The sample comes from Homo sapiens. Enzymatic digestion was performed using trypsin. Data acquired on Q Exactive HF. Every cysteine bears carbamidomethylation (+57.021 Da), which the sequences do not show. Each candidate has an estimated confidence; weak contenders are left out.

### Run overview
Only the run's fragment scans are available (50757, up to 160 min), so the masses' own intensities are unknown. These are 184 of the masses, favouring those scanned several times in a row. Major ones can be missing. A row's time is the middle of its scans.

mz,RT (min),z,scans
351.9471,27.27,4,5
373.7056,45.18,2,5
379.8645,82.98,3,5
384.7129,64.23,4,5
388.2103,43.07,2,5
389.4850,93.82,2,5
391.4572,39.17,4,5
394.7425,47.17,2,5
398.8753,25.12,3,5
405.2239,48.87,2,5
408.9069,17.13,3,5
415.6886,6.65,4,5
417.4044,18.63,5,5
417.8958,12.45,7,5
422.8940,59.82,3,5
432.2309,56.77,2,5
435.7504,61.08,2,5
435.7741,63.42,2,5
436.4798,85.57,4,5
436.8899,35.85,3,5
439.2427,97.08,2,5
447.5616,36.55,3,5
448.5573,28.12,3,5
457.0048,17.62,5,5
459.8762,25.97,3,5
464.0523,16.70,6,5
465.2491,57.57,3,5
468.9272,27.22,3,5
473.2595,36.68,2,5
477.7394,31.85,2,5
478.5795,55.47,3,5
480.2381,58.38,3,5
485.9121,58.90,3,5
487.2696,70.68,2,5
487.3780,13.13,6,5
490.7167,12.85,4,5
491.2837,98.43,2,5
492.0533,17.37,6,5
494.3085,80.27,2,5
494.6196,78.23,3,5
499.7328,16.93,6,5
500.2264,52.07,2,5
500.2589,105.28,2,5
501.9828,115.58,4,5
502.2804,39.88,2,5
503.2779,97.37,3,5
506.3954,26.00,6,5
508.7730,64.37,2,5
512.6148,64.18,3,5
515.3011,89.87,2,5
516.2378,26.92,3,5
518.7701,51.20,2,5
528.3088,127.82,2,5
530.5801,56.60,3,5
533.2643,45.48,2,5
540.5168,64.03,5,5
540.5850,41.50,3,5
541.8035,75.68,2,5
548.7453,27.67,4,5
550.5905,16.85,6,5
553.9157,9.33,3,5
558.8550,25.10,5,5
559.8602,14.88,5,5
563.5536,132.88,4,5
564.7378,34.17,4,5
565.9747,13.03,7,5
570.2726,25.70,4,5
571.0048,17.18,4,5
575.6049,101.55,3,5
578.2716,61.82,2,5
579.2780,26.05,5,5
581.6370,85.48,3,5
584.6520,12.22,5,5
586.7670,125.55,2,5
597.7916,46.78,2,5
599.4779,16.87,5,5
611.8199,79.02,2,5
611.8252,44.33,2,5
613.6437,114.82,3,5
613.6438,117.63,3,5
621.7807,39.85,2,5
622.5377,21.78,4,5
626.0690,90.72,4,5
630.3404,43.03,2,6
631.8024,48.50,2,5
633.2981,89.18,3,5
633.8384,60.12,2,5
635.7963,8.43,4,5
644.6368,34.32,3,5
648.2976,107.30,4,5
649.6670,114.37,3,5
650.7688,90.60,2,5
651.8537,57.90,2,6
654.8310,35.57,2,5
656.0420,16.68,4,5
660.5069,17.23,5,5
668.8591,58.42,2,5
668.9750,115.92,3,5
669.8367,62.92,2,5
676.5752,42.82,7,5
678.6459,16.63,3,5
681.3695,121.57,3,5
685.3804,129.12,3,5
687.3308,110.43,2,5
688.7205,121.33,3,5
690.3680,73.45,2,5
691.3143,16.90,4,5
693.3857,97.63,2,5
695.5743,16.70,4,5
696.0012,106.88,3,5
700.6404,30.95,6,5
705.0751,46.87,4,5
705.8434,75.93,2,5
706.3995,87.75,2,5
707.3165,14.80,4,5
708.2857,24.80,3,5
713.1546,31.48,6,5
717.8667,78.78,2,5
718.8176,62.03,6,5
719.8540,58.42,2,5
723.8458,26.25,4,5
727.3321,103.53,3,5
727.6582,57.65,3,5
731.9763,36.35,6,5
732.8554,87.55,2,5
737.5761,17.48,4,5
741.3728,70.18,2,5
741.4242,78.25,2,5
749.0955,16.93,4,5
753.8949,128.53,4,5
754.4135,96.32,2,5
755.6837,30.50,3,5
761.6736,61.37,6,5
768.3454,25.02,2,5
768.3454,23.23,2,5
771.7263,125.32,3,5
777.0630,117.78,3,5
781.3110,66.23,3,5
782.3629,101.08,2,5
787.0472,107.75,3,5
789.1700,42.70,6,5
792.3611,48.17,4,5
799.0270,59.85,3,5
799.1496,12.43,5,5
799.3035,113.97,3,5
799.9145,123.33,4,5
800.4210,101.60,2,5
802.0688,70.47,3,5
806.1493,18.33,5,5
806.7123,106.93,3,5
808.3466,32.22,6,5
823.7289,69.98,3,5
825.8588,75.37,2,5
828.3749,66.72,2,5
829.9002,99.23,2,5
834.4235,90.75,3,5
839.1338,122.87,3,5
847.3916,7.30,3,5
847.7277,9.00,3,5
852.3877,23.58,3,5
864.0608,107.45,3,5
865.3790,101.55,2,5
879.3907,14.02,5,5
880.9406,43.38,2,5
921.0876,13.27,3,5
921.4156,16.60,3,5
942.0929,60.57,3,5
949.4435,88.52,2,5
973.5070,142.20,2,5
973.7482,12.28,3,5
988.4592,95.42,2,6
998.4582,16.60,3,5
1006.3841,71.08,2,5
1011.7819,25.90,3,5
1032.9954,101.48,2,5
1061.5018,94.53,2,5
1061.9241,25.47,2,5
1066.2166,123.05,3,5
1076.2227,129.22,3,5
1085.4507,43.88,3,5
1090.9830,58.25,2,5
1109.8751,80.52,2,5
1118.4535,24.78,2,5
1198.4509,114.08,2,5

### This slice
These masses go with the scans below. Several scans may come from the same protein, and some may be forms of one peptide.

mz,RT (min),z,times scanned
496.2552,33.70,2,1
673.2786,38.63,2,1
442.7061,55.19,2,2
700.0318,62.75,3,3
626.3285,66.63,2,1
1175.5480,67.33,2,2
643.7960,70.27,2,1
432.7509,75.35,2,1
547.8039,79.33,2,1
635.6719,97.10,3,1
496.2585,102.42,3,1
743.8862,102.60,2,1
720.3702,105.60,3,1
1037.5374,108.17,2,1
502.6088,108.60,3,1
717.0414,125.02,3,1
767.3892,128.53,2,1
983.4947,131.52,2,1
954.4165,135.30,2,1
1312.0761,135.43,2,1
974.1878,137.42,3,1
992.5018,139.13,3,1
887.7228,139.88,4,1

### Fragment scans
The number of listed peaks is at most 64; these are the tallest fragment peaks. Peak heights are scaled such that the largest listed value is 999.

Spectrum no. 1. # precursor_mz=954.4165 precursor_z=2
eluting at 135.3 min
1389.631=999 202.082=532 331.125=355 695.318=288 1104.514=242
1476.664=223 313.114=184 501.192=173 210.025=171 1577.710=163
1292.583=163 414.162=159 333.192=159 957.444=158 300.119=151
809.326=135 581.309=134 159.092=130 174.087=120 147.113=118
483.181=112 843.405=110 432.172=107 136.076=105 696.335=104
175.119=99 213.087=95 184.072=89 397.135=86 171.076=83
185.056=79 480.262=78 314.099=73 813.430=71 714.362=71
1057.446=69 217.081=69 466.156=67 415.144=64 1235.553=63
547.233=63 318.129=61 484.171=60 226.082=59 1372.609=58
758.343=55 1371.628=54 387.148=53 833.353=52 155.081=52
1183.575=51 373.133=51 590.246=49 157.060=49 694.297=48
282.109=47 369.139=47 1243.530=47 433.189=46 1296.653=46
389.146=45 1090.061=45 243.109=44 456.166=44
Plausible peptides:
1) NSETSPGMFNFDTFWK: very strong
Source protein: Dermokine (DMKN, Q6E0U4)
Fragment ions: y11 = 1389.631, b2 = 202.082, b3 = 331.125, y11^2 = 695.318, y8 = 1104.514, y12 = 1476.664, b3-H2O = 313.114, b5-H2O = 501.192, y13 = 1577.710, y10 = 1292.583, b4-H2O = 414.162, y2 = 333.192, y7 = 957.444, int(SET-H2O) = 300.119, y4 = 581.309, imm(W) = 159.092, a2 = 174.087, y1 = 147.113, y6 = 843.405, b4 = 432.172, y5 = 696.335, b2-H2O = 184.072, b2-NH3 = 185.056, y3 = 480.262, b3-NH3 = 314.099, int(SE) = 217.081, b4-NH3 = 415.144, y9 = 1235.553, int(PGMFN) = 547.233, int(SET) = 318.129, y11-NH3 = 1372.609, y11-H2O = 1371.628, int(PG) = 155.081, int(PGMFNF) = 694.297, int(PGMF) = 433.189

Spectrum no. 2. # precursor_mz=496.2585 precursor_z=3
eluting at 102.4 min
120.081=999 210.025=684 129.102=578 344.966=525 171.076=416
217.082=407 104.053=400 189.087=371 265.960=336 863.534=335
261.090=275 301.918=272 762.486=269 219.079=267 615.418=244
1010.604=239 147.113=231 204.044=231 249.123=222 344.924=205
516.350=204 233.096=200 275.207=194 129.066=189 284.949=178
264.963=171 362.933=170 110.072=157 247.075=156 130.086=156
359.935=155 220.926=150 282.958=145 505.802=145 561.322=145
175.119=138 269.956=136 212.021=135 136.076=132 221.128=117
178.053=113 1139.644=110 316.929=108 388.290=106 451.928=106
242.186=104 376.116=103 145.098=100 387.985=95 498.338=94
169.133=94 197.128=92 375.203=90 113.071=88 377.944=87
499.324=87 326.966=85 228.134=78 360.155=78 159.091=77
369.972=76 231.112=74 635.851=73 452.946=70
Plausible peptides:
1) TDMEFTFVQLKK: very strong
Source protein: Keratin, type II cytoskeletal 80 (KRT80, Q6KB66) (or a close relative)
Fragment ions: imm(F) = 120.081, y1-H2O = 129.102, b2 = 217.082, imm(M) = 104.053, a2 = 189.087, y7 = 863.534, y6 = 762.486, y5 = 615.418, y8 = 1010.604, y1 = 147.113, y4 = 516.350, y2 = 275.207, y1-NH3 = 130.086, y8^2 = 505.802, y9-H2O^2 = 561.322, y9 = 1139.644, y3 = 388.290, int(DME) = 376.116, y4-H2O = 498.338, int(FVQ) = 375.203, y4-NH3 = 499.324, y10^2 = 635.851

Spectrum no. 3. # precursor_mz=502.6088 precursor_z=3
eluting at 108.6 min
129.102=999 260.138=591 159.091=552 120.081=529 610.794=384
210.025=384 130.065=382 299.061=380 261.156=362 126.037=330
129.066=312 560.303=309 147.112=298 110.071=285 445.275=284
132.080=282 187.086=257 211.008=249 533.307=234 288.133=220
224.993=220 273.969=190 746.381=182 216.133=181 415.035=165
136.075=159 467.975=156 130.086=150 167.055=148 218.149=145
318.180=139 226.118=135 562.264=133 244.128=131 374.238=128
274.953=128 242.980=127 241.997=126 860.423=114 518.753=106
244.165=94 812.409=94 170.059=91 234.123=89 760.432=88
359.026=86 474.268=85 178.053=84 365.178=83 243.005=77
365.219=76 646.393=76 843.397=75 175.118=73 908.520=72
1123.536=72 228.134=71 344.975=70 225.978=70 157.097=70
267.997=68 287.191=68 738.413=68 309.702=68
Plausible peptides:
1) SKLGFINWDAINK: very strong
Source protein: Dermokine (DMKN, Q6E0U4)
Fragment ions: y1-H2O = 129.102, imm(W) = 159.091, imm(F) = 120.081, y2 = 261.156, y5 = 560.303, y1 = 147.112, y4 = 445.275, b5 = 533.307, y6 = 746.381, b2 = 216.133, y1-NH3 = 130.086, int(LGF) = 318.180, y2-NH3 = 244.128, y3 = 374.238, y7 = 860.423, b7 = 760.432, y6-NH3^2 = 365.178, b6 = 646.393, y7-NH3 = 843.397

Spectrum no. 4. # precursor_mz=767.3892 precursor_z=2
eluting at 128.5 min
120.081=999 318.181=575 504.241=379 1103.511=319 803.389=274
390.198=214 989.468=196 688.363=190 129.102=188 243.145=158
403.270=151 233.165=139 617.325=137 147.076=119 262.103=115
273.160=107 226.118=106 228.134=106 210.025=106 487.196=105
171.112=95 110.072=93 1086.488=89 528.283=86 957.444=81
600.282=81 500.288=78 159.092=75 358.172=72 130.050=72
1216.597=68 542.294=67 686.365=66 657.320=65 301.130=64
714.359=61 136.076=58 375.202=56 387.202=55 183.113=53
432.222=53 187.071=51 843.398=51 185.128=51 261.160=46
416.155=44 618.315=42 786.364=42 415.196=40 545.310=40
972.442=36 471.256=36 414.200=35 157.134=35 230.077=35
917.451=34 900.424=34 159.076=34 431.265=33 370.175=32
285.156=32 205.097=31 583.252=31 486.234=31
Plausible peptides:
1) LGFINWDAINKDQ: very strong
Source protein: Dermokine (DMKN, Q6E0U4) (or a close relative)
Fragment ions: imm(F) = 120.081, b3 = 318.181, y4 = 504.241, y9 = 1103.511, y7 = 803.389, y3 = 390.198, y8 = 989.468, y6 = 688.363, int(NK) = 243.145, a4 = 403.270, int(FI-CO) = 233.165, y5 = 617.325, y1 = 147.076, y2 = 262.103, int(IN) = 228.134, int(NWDA) = 487.196, b2 = 171.112, y9-NH3 = 1086.488, b5-NH3 = 528.283, y10-NH3^2 = 600.282, imm(W) = 159.092, int(NKD) = 358.172, y1-NH3 = 130.050, y10 = 1216.597, int(NW) = 301.130, b6-NH3 = 714.359, int(FIN) = 375.202, int(GFIN) = 432.222, int(DA) = 187.071, int(AI) = 185.128, int(FI) = 261.160, int(NWD) = 416.155, y7-NH3 = 786.364, b5 = 545.310, y8-NH3 = 972.442, int(INKD) = 471.256, int(DAIN) = 414.200, int(AI-CO) = 157.134, b8 = 917.451, b8-NH3 = 900.424, int(DA-CO) = 159.076, b4 = 431.265, int(GF) = 205.097, y4-H2O = 486.234

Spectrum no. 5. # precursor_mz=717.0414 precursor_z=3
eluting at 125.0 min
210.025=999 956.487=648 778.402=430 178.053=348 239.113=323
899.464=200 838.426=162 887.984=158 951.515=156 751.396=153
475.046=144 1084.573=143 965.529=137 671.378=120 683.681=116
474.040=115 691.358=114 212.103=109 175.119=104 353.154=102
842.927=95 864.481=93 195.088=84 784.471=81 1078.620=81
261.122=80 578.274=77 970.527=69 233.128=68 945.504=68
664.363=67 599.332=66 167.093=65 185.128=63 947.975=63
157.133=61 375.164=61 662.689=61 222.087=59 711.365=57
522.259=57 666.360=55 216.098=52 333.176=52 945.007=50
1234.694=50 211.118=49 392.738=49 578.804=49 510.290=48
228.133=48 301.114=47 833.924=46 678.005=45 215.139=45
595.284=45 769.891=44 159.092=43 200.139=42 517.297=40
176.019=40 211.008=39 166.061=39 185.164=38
Plausible peptides:
1) YPNPEEGKGVLTLSFALADK: very strong
Source protein: Phosphopentomutase (PGM2, Q96G03)
Fragment ions: y17^2 = 887.984, y7 = 751.396, y9 = 965.529, b13-NH3^2 = 691.358, y8 = 864.481, y10 = 1078.620, b2 = 261.122, a2 = 233.128, y18^2 iso1 = 945.504, y6 = 664.363, y3^2 = 167.093, b3 = 375.164, y19^3 = 662.689, p-NH3^3 = 711.365, y3 = 333.176, y18^2 = 945.007, y12 = 1234.694, y5 = 517.297

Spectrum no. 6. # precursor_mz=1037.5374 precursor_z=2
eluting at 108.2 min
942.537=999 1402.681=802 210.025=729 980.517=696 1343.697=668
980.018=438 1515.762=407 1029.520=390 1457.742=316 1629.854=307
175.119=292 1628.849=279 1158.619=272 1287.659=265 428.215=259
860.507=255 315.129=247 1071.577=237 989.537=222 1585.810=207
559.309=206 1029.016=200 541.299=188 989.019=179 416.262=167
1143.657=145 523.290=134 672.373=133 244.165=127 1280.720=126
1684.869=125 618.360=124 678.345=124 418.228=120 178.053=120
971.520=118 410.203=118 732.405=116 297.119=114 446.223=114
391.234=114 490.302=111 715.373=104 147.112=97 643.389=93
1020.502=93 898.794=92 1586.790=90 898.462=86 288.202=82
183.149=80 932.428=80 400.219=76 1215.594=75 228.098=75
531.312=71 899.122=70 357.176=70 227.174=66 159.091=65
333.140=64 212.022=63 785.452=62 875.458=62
Plausible peptides:
1) ASSSILIDESEPTTNIQIR: very strong
Source protein: NSFL1 cofactor p47 (NSFL1C, Q9UNZ2)
Fragment ions: y8 = 942.537, y12 = 1402.681, y13 = 1515.762, p-NH3^2 iso1 = 1029.520, y14 iso1 = 1629.854, y1 = 175.119, y14 = 1628.849, y10 = 1158.619, y11 = 1287.659, b5-H2O = 428.215, b4-H2O = 315.129, y9 = 1071.577, b6 = 559.309, p-NH3^2 = 1029.016, b6-H2O = 541.299, y3 = 416.262, a5 = 418.228, b5 = 446.223, y5 = 643.389, y2 = 288.202, b3-H2O = 228.098, a6 = 531.312, int(IL) = 227.174, b4 = 333.140

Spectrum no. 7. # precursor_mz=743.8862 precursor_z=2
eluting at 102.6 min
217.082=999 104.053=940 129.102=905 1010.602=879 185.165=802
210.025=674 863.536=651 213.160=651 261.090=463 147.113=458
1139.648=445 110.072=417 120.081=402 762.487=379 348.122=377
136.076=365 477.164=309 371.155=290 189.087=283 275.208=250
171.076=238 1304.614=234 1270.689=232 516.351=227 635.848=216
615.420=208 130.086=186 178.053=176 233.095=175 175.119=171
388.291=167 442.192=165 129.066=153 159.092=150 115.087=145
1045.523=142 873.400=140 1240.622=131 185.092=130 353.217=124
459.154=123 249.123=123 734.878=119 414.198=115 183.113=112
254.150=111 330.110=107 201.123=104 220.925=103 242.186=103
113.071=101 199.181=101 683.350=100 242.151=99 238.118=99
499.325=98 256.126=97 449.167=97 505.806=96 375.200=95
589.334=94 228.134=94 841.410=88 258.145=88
Same neutral mass as scan 2, in a different charge state and at about the same time. The peaks in common include that scan's y4, y5, y6, y7, y8, y8^2, y9 and y10^2.
Plausible peptides:
1) TDMEFTFVQLKK: very strong
Source protein: Keratin, type II cytoskeletal 80 (KRT80, Q6KB66) (or a close relative)
Fragment ions: b2 = 217.082, imm(M) = 104.053, y1-H2O = 129.102, y8 = 1010.602, y7 = 863.536, int(ME) = 261.090, y1 = 147.113, y9 = 1139.648, imm(F) = 120.081, y6 = 762.487, b3 = 348.122, b4 = 477.164, a2 = 189.087, y2 = 275.208, y10 = 1270.689, y4 = 516.351, y10^2 = 635.848, y5 = 615.420, y1-NH3 = 130.086, int(ME-CO) = 233.095, y3 = 388.291, b4-H2O = 459.154, int(FT) = 249.123, p-H2O^2 = 734.878, b3-H2O = 330.110, int(LK) = 242.186, int(QL) = 242.151, y4-NH3 = 499.325, a4 = 449.167, y8^2 = 505.806, int(FVQ) = 375.200, int(VQ) = 228.134

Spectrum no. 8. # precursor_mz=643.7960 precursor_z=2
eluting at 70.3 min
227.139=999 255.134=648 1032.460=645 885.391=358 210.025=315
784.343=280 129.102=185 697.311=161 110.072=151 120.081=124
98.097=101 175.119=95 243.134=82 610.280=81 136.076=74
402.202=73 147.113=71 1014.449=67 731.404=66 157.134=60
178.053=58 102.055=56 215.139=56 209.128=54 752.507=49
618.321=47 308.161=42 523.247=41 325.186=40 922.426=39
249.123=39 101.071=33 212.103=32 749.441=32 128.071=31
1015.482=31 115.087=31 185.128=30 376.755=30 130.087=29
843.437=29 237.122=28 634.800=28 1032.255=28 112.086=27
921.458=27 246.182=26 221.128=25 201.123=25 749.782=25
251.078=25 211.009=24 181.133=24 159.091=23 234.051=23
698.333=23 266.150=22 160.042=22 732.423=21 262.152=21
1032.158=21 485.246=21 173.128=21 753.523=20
Plausible peptides:
1) (+26.02)-EVFTSSSSSSSR: moderate
Source protein: Keratin, type I cytoskeletal 16 (KRT16, P08779) (or a close relative), if the peptide is right
Fragment ions: a2 = 227.139, b2 = 255.134, y10 = 1032.460, y9 = 885.391, y8 = 784.343, y7 = 697.311, imm(F) = 120.081, y1 = 175.119, y6 = 610.280, b3 = 402.202, y10-H2O = 1014.449, imm(E) = 102.055, y5 = 523.247, int(FT) = 249.123, a1 = 128.071, b2-H2O = 237.122, imm(R-NH3) = 112.086, int(FT-CO) = 221.128, y2 = 262.152

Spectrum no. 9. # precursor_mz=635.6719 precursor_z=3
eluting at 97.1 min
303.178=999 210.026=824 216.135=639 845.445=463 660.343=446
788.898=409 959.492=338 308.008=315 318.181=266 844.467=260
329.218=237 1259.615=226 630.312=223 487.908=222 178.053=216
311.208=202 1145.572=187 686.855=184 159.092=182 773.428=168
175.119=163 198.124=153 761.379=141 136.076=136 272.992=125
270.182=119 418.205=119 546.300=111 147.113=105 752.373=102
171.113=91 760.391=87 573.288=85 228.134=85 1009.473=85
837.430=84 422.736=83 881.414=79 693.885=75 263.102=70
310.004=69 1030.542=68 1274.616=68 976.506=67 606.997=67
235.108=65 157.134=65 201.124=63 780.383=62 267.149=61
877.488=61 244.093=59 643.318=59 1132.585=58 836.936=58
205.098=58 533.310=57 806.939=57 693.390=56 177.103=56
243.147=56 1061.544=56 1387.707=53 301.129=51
Compared with scan 3, this peptide measures about 399.19 Da heavier. Shared peaks include that scan's b2 and b5. Moved by the same mass: scan 3's y1 to 546.300 (y4 here), y2 to 660.343 (y5 here), y3 to 773.428 (y6 here), y4 to 844.467 (y7 here), y5 to 959.492 (y8 here).
Plausible peptides:
1) SKLGFINWDAINKDQR: very strong
Source protein: a variant or close relative of Dermokine (DMKN, Q6E0U4)
Fragment ions: y2 = 303.178, b2 = 216.135, y14^2 = 845.445, y5 = 660.343, y13^2 = 788.898, y8 = 959.492, int(LGF) = 318.181, y7 = 844.467, b3 = 329.218, y10 = 1259.615, y10^2 = 630.312, b3-H2O = 311.208, y9 = 1145.572, y11^2 = 686.855, imm(W) = 159.092, y6 = 773.428, y1 = 175.119, b2-H2O = 198.124, y3 = 418.205, y4 = 546.300, int(LG) = 171.113, y12^2 = 760.391, y9^2 = 573.288, int(IN) = 228.134, y7^2 = 422.736, y13-NH3^2 = 780.383, int(DQ) = 244.093, y5-NH3 = 643.318, b10 = 1132.585, int(GF) = 205.098, b5 = 533.310, int(GF-CO) = 177.103, int(NK) = 243.147, b9 = 1061.544, int(NW) = 301.129

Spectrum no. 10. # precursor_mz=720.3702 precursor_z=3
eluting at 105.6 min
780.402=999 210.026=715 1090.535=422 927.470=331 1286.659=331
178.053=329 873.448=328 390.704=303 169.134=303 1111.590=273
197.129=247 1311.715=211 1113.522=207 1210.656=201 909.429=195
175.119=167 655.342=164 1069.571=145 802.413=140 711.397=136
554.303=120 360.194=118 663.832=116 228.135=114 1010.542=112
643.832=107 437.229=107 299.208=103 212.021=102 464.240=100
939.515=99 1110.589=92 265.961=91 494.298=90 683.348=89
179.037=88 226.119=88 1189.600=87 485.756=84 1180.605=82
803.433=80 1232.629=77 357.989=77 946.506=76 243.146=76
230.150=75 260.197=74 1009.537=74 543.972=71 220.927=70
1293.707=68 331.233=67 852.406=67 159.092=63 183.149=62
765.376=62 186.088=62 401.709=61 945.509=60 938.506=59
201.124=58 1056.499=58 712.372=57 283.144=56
Plausible peptides:
1) NKESPVFAPVYFPEELHR: very strong
Source protein: Heme oxygenase 1 (HMOX1, P09601)
Fragment ions: y6 = 780.402, y8 = 1090.535, y7 = 927.470, y10 = 1286.659, b8 = 873.448, y6^2 = 390.704, int(PV-CO) = 169.134, int(PV) = 197.129, y1 = 175.119, b6 = 655.342, b10 = 1069.571, b7 = 802.413, y4 = 554.303, int(PVY) = 360.194, y10^2 = 643.832, b8^2 = 437.229, y7^2 = 464.240, y5 = 683.348, b2-NH3 = 226.119, y9 = 1189.600, b9^2 = 485.756, b11 = 1232.629, b2 = 243.146, b7^2 = 401.709
Likely co-fragmented peptide: KTVTAMDVVYALK/2 at m/z 719.90, with b2 = 230.150, y2 = 260.197, y3 = 331.233, y4 = 494.298, y8 = 938.506, b9 = 945.509, y9 = 1009.537, y10 = 1110.589

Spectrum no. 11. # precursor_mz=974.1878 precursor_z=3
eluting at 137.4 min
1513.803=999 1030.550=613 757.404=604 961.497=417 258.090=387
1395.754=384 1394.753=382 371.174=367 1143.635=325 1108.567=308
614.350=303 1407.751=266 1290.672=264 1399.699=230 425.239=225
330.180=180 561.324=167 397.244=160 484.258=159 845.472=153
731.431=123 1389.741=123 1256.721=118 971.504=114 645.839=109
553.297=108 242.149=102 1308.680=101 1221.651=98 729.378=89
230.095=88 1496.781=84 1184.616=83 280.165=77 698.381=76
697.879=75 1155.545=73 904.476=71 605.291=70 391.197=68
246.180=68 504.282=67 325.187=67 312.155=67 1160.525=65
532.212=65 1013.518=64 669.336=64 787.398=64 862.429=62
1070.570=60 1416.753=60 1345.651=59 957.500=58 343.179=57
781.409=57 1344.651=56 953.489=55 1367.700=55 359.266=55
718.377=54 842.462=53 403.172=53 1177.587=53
Plausible peptides:
1) GLYGIKDDVFLSVPCILGQNGISDLVK: very strong
Source protein: L-lactate dehydrogenase A chain (LDHA, P00338)
Fragment ions: y14 = 1513.803, y10 = 1030.550, y14^2 = 757.404, b9 = 961.497, int(PC) = 258.090, int(PCI) = 371.174, y11 = 1143.635, b10 = 1108.567, b13 = 1407.751, b12-H2O = 1290.672, y5 = 561.324, int(LSVP) = 397.244, int(PCIL) = 484.258, y8 = 845.472, y7 = 731.431, b13-H2O = 1389.741, y12 = 1256.721, b12-H2O^2 = 645.839, b12 = 1308.680, b11 = 1221.651, int(PC-CO) = 230.095, y14-NH3 = 1496.781, b4 = 391.197, y2 = 246.180, b5 = 504.282, y10-NH3 = 1013.518, int(PCILGQ) = 669.336, b8 = 862.429, y13 = 1416.753, y3 = 359.266

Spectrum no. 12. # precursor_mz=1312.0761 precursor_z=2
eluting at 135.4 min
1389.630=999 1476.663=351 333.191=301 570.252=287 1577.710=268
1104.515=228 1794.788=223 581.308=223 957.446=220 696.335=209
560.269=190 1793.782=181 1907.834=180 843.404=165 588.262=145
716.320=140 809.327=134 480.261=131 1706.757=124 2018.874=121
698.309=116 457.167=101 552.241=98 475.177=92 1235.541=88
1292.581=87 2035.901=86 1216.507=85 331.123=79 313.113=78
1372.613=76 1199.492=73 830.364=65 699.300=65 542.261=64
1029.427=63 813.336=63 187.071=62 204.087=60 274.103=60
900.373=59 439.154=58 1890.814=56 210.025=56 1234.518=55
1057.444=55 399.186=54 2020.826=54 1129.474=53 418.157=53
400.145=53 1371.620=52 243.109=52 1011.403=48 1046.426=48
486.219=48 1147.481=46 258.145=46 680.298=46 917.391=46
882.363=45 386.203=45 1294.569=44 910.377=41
Against scan 1, the neutral mass is about 715.32 Da heavier. Recurring here: that scan's y5, y6, y7, y8, y10, y11, y12 and y13. Shifted by that mass: that scan's b2 to 917.391 (b10 here), b4 to 1147.481 (b12 here).
Plausible peptides:
1) GSGESGIQNSETSPGMFNFDTFWK: very strong
Source protein: Dermokine (DMKN, Q6E0U4)
Fragment ions: y11 = 1389.630, y12 = 1476.663, y2 = 333.191, b7-H2O = 570.252, y13 = 1577.710, y8 = 1104.515, y15 iso1 = 1794.788, y4 = 581.308, y7 = 957.446, y5 = 696.335, a7 = 560.269, y15 = 1793.782, y16 = 1907.834, y6 = 843.404, b7 = 588.262, b8 = 716.320, y3 = 480.261, y14 = 1706.757, y17-NH3 = 2018.874, b8-H2O = 698.309, b6-H2O = 457.167, b6 = 475.177, y10 = 1292.581, y17 = 2035.901, b13-H2O = 1216.507, b4 = 331.123, b4-H2O = 313.113, y11-NH3 = 1372.613, b9 = 830.364, b8-NH3 = 699.300, b9-NH3 = 813.336, int(GE) = 187.071, int(SGE) = 274.103, b10-NH3 = 900.373, y16-NH3 = 1890.814, b13 = 1234.518, b12-H2O = 1129.474, b5 = 418.157, b5-H2O = 400.145, y11-H2O = 1371.620, int(QN) = 243.109, b12 = 1147.481, int(SGI) = 258.145, b10 = 917.391, int(SGIQ) = 386.203

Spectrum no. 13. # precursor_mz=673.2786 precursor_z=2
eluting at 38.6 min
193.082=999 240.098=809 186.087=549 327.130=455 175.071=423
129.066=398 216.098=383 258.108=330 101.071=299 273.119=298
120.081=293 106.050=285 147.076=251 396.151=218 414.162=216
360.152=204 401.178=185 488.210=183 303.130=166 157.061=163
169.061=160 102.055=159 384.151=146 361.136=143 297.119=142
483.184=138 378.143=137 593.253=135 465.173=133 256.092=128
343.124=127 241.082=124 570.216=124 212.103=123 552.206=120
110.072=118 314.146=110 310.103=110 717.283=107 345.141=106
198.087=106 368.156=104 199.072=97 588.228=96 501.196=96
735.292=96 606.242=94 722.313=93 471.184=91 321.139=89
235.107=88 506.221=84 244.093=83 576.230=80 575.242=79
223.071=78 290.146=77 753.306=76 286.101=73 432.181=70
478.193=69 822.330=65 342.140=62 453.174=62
Plausible peptides:
1) EQSSSSFSQGQSS: very strong
Source protein: Keratin, type I cytoskeletal 16 (KRT16, P08779) (or a close relative)
Fragment ions: y2 = 193.082, b2-H2O = 240.098, int(QG) = 186.087, b3-H2O = 327.130, y2-H2O = 175.071, int(QS) = 216.098, b2 = 258.108, imm(Q) = 101.071, int(SQG) = 273.119, imm(F) = 120.081, y1 = 106.050, b4-H2O = 414.162, y4-H2O = 360.152, int(SQGQ) = 401.178, y5-H2O = 488.210, y3-H2O = 303.130, a1 = 102.055, y4-NH3 = 361.136, y6 = 593.253, b2-NH3 = 241.082, int(QGQ) = 314.146, b3 = 345.141, int(QS-H2O) = 198.087, b6-H2O = 588.228, b5-H2O = 501.196, b7-H2O = 735.292, b6 = 606.242, y7-H2O = 722.313, y3 = 321.139, int(SF) = 235.107, y5 = 506.221, y6-NH3 = 576.230, y6-H2O = 575.242, b7 = 753.306, b8-H2O = 822.330

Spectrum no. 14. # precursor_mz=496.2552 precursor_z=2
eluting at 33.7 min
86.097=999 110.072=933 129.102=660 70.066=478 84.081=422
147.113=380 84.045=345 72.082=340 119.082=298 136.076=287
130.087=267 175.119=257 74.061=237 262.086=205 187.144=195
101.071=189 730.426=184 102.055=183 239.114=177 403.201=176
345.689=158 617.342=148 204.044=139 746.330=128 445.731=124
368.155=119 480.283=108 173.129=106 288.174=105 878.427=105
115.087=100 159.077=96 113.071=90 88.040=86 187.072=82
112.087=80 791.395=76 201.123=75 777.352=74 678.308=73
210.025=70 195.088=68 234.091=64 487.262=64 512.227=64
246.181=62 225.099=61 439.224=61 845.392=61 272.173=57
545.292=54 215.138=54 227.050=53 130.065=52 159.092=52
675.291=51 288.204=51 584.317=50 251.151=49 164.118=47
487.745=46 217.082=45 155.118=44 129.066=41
Plausible peptides:
1) TCLHYAVK: very strong
Source protein: Ankyrin repeat domain-containing protein 22 (ANKRD22, Q5VYY1)
Fragment ions: imm(L/I) = 86.097, imm(H) = 110.072, y1-H2O = 129.102, imm(K-NH3) = 84.081, y1 = 147.113, imm(V) = 72.082, imm(Y) = 136.076, y1-NH3 = 130.087, a1 = 74.061, b2 = 262.086, y6 = 730.426, y5 = 617.342, b6 = 746.330, y7^2 = 445.731, y4 = 480.283, a2 = 234.091, b4 = 512.227, y2 = 246.181, b7 = 845.392, b5 = 675.291, int(LH) = 251.151, p-NH3^2 = 487.745

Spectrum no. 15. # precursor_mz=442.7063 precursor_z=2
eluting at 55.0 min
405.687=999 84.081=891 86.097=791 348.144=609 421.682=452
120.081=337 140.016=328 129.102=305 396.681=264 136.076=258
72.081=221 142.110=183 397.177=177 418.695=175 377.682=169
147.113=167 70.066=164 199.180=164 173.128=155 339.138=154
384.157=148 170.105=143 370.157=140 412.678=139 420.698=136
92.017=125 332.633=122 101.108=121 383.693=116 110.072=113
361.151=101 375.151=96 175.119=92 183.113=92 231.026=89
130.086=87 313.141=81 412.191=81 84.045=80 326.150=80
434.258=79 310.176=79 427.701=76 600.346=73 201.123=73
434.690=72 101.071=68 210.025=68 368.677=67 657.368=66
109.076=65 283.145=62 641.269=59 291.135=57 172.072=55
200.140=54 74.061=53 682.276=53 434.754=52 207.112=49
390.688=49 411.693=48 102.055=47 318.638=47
Plausible peptides: unassigned

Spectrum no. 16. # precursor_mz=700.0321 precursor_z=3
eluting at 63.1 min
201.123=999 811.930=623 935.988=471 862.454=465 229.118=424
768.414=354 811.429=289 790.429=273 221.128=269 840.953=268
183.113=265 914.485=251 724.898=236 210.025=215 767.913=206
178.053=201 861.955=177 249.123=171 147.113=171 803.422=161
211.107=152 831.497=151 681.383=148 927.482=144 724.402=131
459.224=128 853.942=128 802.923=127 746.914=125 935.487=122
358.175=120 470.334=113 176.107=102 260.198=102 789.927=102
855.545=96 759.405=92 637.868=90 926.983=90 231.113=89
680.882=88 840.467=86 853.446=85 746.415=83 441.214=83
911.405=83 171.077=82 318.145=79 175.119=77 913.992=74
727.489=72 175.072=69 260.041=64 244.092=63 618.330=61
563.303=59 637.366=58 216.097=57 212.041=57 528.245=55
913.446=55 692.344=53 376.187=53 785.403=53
Plausible peptides:
1) EVFTSSSSSSSR(+0.98)QTRPILK: moderate
2) EVFTSSSSSSSRQ(+0.98)TRPILK: very weak
The site of the modification is ambiguous.
Source protein: Keratin, type I cytoskeletal 16 (KRT16, P08779) (or a close relative), if the peptide is right
Fragment ions (top candidate): a2 = 201.123, b2 = 229.118, y14^2 iso1 = 768.414, y15^2 = 811.429, y14^2 = 767.913, y16^2 = 861.955, y1 = 147.113, y15-NH3^2 iso1 = 803.422, b2-H2O = 211.107, y17-NH3^2 iso1 = 927.482, y13^2 = 724.402, b4-H2O = 459.224, y16-NH3^2 iso1 = 853.942, y15-NH3^2 = 802.923, y17^2 = 935.487, b3-H2O = 358.175, y4 = 470.334, y2 = 260.198, y7 = 855.545, y14-NH3^2 = 759.405, y11^2 iso1 = 637.868, y17-NH3^2 = 926.983, y12^2 = 680.882, y16-NH3^2 = 853.446, y6 = 727.489, y11^2 = 637.366, b3 = 376.187

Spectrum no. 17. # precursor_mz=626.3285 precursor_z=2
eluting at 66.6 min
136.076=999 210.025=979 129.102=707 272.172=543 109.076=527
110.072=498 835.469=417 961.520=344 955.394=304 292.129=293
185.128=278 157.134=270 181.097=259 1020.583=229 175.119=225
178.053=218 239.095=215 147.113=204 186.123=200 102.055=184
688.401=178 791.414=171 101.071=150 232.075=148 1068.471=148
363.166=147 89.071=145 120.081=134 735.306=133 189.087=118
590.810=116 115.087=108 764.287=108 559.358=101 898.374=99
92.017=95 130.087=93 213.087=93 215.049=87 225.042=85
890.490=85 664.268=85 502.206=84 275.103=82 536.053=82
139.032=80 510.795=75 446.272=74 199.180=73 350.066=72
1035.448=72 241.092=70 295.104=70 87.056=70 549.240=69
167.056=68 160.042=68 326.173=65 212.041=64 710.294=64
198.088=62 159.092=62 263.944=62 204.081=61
Plausible peptides:
1) ACGKFEISAIR: strong
Source protein: Phosphopentomutase (PGM2, Q96G03)
Fragment ions: y7 = 835.469, y9 = 1020.583, y1 = 175.119, imm(E) = 102.055, y6 = 688.401, b2 = 232.075, imm(F) = 120.081, y10^2 = 590.810, y5 = 559.358, y9^2 = 510.795, y4 = 446.272, a2 = 204.081

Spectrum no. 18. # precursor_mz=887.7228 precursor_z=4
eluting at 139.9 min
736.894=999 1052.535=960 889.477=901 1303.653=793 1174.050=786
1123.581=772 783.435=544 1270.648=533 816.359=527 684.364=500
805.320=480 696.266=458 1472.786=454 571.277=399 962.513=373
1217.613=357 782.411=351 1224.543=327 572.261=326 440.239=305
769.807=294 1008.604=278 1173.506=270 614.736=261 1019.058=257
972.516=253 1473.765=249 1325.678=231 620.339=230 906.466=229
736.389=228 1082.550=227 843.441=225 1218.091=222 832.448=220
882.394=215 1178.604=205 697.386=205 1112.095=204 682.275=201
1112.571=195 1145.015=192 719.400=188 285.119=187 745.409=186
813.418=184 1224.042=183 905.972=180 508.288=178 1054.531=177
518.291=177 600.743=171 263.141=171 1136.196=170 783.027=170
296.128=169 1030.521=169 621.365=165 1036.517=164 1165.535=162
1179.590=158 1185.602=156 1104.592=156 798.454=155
Plausible peptides:
1) AKGGEEPLPEGLFWLLVTGHIPTEEQVSWLSK: strong
Source protein: Citrate synthase, mitochondrial (CS, O75390)
Fragment ions: y11 = 1303.653, y17^2 = 962.513, b8 = 782.411, b6 = 572.261, b9^2 = 440.239, y18^2 = 1019.058, b13 = 1325.678, y5 = 620.339, y16^2 iso1 = 906.466, b12 = 1178.604, y19^2 = 1112.095, y6 = 719.400, y16^2 = 905.972

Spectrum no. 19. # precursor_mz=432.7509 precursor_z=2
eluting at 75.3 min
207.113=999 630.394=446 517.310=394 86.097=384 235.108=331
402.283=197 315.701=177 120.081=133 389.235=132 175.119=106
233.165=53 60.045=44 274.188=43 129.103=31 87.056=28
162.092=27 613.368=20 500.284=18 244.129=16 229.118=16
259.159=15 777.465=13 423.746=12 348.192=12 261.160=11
Plausible peptides:
1) SFLRVDK: strong
Source protein: CMP-N-acetylneuraminate-beta-galactosamide-alpha-2,3-sialyltransferase 2 (ST3GAL2, Q16842)
Fragment ions: a2 = 207.113, y5 = 630.394, y4 = 517.310, imm(L/I) = 86.097, b2 = 235.108, y5^2 = 315.701, imm(F) = 120.081, y6^2 = 389.235, int(FL-CO) = 233.165, a1 = 60.045, y1-H2O = 129.103, y5-NH3 = 613.368, y4-NH3 = 500.284, y2-H2O = 244.129, y4^2 = 259.159, y6 = 777.465, p-H2O^2 = 423.746, b3 = 348.192, int(FL) = 261.160

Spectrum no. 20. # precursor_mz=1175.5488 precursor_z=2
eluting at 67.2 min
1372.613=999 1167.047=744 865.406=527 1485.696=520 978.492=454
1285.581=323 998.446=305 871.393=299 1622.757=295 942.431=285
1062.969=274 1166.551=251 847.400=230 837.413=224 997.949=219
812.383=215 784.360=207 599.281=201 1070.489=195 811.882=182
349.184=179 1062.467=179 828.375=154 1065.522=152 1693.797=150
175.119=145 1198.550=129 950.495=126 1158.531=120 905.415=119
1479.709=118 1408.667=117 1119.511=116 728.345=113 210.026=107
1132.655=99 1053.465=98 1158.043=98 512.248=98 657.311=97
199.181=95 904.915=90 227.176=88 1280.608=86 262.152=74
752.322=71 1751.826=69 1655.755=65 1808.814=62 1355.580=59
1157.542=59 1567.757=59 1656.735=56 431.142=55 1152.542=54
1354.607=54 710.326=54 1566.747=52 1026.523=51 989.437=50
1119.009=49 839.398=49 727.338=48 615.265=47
Plausible peptides:
1) LLEGEDAHLSSQQASGQSYSSR: very strong
Source protein: Keratin, type I cytoskeletal 16 (KRT16, P08779) (or a close relative)
Fragment ions: y13 = 1372.613, p-NH3^2 = 1167.047, b8 = 865.406, y14 = 1485.696, b9 = 978.492, y12 = 1285.581, y19^2 iso1 = 998.446, y8 = 871.393, y15 = 1622.757, y9 = 942.431, y20^2 iso1 = 1062.969, p-H2O^2 = 1166.551, y16^2 = 847.400, a8 = 837.413, y19^2 = 997.949, b16^2 = 812.383, y7 = 784.360, y5 = 599.281, y10 = 1070.489, y15^2 = 811.882, y3 = 349.184, y20^2 = 1062.467, b10 = 1065.522, y16 = 1693.797, y1 = 175.119, y11 = 1198.550, a9 = 950.495, y17^2 iso1 = 905.415, b14 = 1479.709, b13 = 1408.667, y21^2 iso1 = 1119.511, b7 = 728.345, y10-NH3 = 1053.465, y4 = 512.248, b6 = 657.311, a2 = 199.181, y17^2 = 904.915, b2 = 227.176, b12 = 1280.608, y2 = 262.152, b17 = 1751.826, y17 = 1808.814, y13-NH3 = 1355.580, b15 iso1 = 1567.757, int(EGED) = 431.142, y13-H2O = 1354.607, b15 = 1566.747, y19-NH3^2 = 989.437, y21^2 = 1119.009, y6 = 727.338

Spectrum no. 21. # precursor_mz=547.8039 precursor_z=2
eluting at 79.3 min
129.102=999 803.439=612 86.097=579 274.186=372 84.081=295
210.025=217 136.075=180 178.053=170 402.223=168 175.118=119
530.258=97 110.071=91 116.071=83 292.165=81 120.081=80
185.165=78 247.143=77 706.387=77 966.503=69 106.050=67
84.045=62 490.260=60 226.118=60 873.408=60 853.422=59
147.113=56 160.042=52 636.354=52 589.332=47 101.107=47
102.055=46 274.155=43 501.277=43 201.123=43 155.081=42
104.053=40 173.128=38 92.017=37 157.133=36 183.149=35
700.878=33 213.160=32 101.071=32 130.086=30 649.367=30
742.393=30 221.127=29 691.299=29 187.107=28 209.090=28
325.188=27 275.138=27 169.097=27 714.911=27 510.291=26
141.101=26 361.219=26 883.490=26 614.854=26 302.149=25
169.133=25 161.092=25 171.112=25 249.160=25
Plausible peptides:
1) KYPGFLDVR: very strong
Source protein: Arylacetamide deacetylase (AADAC, P22760)
Fragment ions: y7 = 803.439, imm(L/I) = 86.097, y2 = 274.186, imm(K-NH3) = 84.081, imm(Y) = 136.075, y7^2 = 402.223, y1 = 175.118, int(PGFLD) = 530.258, b2 = 292.165, imm(F) = 120.081, b6 = 706.387, y8 = 966.503, a1 = 101.107, b2-H2O = 274.155, int(PG) = 155.081, y5 = 649.367, y5^2 = 325.188, b2-NH3 = 275.138, a3 = 361.219, int(PGF) = 302.149

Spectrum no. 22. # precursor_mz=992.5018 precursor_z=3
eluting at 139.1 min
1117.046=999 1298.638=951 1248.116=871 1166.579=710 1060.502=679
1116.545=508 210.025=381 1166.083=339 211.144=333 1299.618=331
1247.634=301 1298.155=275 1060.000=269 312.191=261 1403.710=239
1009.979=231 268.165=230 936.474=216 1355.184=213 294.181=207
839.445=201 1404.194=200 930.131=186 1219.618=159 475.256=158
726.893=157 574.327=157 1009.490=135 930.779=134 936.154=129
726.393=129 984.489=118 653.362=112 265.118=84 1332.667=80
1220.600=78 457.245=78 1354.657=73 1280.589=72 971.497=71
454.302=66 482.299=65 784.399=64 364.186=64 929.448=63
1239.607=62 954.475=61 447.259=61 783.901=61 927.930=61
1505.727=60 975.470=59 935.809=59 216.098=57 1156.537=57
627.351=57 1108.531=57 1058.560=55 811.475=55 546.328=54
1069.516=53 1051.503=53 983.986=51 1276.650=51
Plausible peptides:
1) GLPLTYVITCQYDLLRDDGLMYVTR: very strong
Source protein: Arylacetamide deacetylase (AADAC, P22760)
Fragment ions: y18^2 iso1 = 1117.046, y19^2 iso1 = 1166.579, b18-NH3^2 = 1060.502, y18^2 = 1116.545, y19^2 = 1166.083, y21^2 = 1298.155, y17^2 = 1060.000, int(PLT) = 312.191, b3 = 268.165, y8-H2O = 936.474, int(PLT-H2O) = 294.181, y7 = 839.445, b21^2 = 1219.618, int(PLTY) = 475.256, y12^2 iso1 = 726.893, int(PLTYV) = 574.327, y16^2 = 1009.490, y12^2 = 726.393, y22^2 = 1354.657, a5 = 454.302, b5 = 482.299, y13^2 iso1 = 784.399, int(TYV) = 364.186, y15^2 = 929.448, y8 = 954.475, y13^2 = 783.901, y23^3 = 935.809, b6-H2O = 627.351, y9 = 1069.516, y9-H2O = 1051.503

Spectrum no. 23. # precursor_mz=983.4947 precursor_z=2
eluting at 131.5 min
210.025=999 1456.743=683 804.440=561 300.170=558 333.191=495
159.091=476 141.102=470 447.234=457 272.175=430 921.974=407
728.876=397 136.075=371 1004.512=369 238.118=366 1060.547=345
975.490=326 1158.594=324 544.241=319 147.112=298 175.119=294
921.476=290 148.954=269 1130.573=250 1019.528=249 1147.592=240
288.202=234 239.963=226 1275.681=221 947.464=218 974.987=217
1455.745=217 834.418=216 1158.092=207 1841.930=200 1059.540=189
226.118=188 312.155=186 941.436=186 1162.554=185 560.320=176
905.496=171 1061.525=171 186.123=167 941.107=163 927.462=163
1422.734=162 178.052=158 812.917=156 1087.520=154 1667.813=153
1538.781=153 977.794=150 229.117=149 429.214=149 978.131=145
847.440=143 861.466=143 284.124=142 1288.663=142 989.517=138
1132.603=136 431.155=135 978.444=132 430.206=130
Plausible peptides:
1) LWEDFKQNTPFLNWK: very strong
Source protein: Dermokine (DMKN, Q6E0U4)
Fragment ions: y6 = 804.440, b2 = 300.170, y2 = 333.191, imm(W) = 159.091, y3 = 447.234, a2 = 272.175, p-NH3^2 iso1 = 975.490, b4 = 544.241, y1 = 147.112, y9-NH3 = 1130.573, y8 = 1019.528, y9 = 1147.592, y10 = 1275.681, b7 = 947.464, p-NH3^2 = 974.987, b9 = 1162.554, y4 = 560.320, y7 = 905.496, y11 = 1422.734, b3 = 429.214, int(WED) = 431.155, y3-NH3 = 430.206

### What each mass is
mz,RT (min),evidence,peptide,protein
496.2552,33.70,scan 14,TCLHYAVK,ANKRD22
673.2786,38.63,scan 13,EQSSSSFSQGQSS,KRT16 (or a close relative)
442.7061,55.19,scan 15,not assigned,-
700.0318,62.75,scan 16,EVFTSSSSSSSR(+0.98)QTRPILK (uncertain),"KRT16 (or a close relative), if the peptide is right"
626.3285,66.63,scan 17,ACGKFEISAIR,PGM2
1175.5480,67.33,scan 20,LLEGEDAHLSSQQASGQSYSSR,KRT16 (or a close relative)
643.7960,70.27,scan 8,(+26.02)-EVFTSSSSSSSR (uncertain),"KRT16 (or a close relative), if the peptide is right"
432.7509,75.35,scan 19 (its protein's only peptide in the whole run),SFLRVDK,ST3GAL2 (rests on one peptide)
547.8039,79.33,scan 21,KYPGFLDVR,AADAC
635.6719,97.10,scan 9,SKLGFINWDAINKDQR,a variant or close relative of DMKN
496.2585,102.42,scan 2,TDMEFTFVQLKK,KRT80 (or a close relative)
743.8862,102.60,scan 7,TDMEFTFVQLKK,KRT80 (or a close relative)
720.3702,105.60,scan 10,NKESPVFAPVYFPEELHR,HMOX1
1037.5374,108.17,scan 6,ASSSILIDESEPTTNIQIR,NSFL1C
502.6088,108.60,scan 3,SKLGFINWDAINK,DMKN
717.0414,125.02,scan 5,YPNPEEGKGVLTLSFALADK,PGM2
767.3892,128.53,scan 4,LGFINWDAINKDQ,DMKN (or a close relative)
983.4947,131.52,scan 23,LWEDFKQNTPFLNWK,DMKN
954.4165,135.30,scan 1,NSETSPGMFNFDTFWK,DMKN
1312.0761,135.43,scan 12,GSGESGIQNSETSPGMFNFDTFWK,DMKN
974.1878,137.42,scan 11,GLYGIKDDVFLSVPCILGQNGISDLVK,LDHA
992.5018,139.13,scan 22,GLPLTYVITCQYDLLRDDGLMYVTR,AADAC
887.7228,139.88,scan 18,AKGGEEPLPEGLFWLLVTGHIPTEEQVSWLSK,CS

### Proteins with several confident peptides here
- Scans 1, 3, 4, 9, 12 and 23: 6 peptides of Dermokine (DMKN, Q6E0U4) or of its close relatives.
- Scans 5 and 17: 2 peptides of Phosphopentomutase (PGM2, Q96G03). These scans cover residues 293-312 and 509-519 of its 612 residues.
- Scans 13 and 20: 2 peptides of Keratin, type I cytoskeletal 16 (KRT16, P08779). These scans cover residues 420-441 and 461-473 of its 473 residues. Scans 8 and 16 may belong here too.
- Scans 21 and 22: 2 peptides of Arylacetamide deacetylase (AADAC, P22760). These scans cover residues 310-318 and 331-355 of its 399 residues.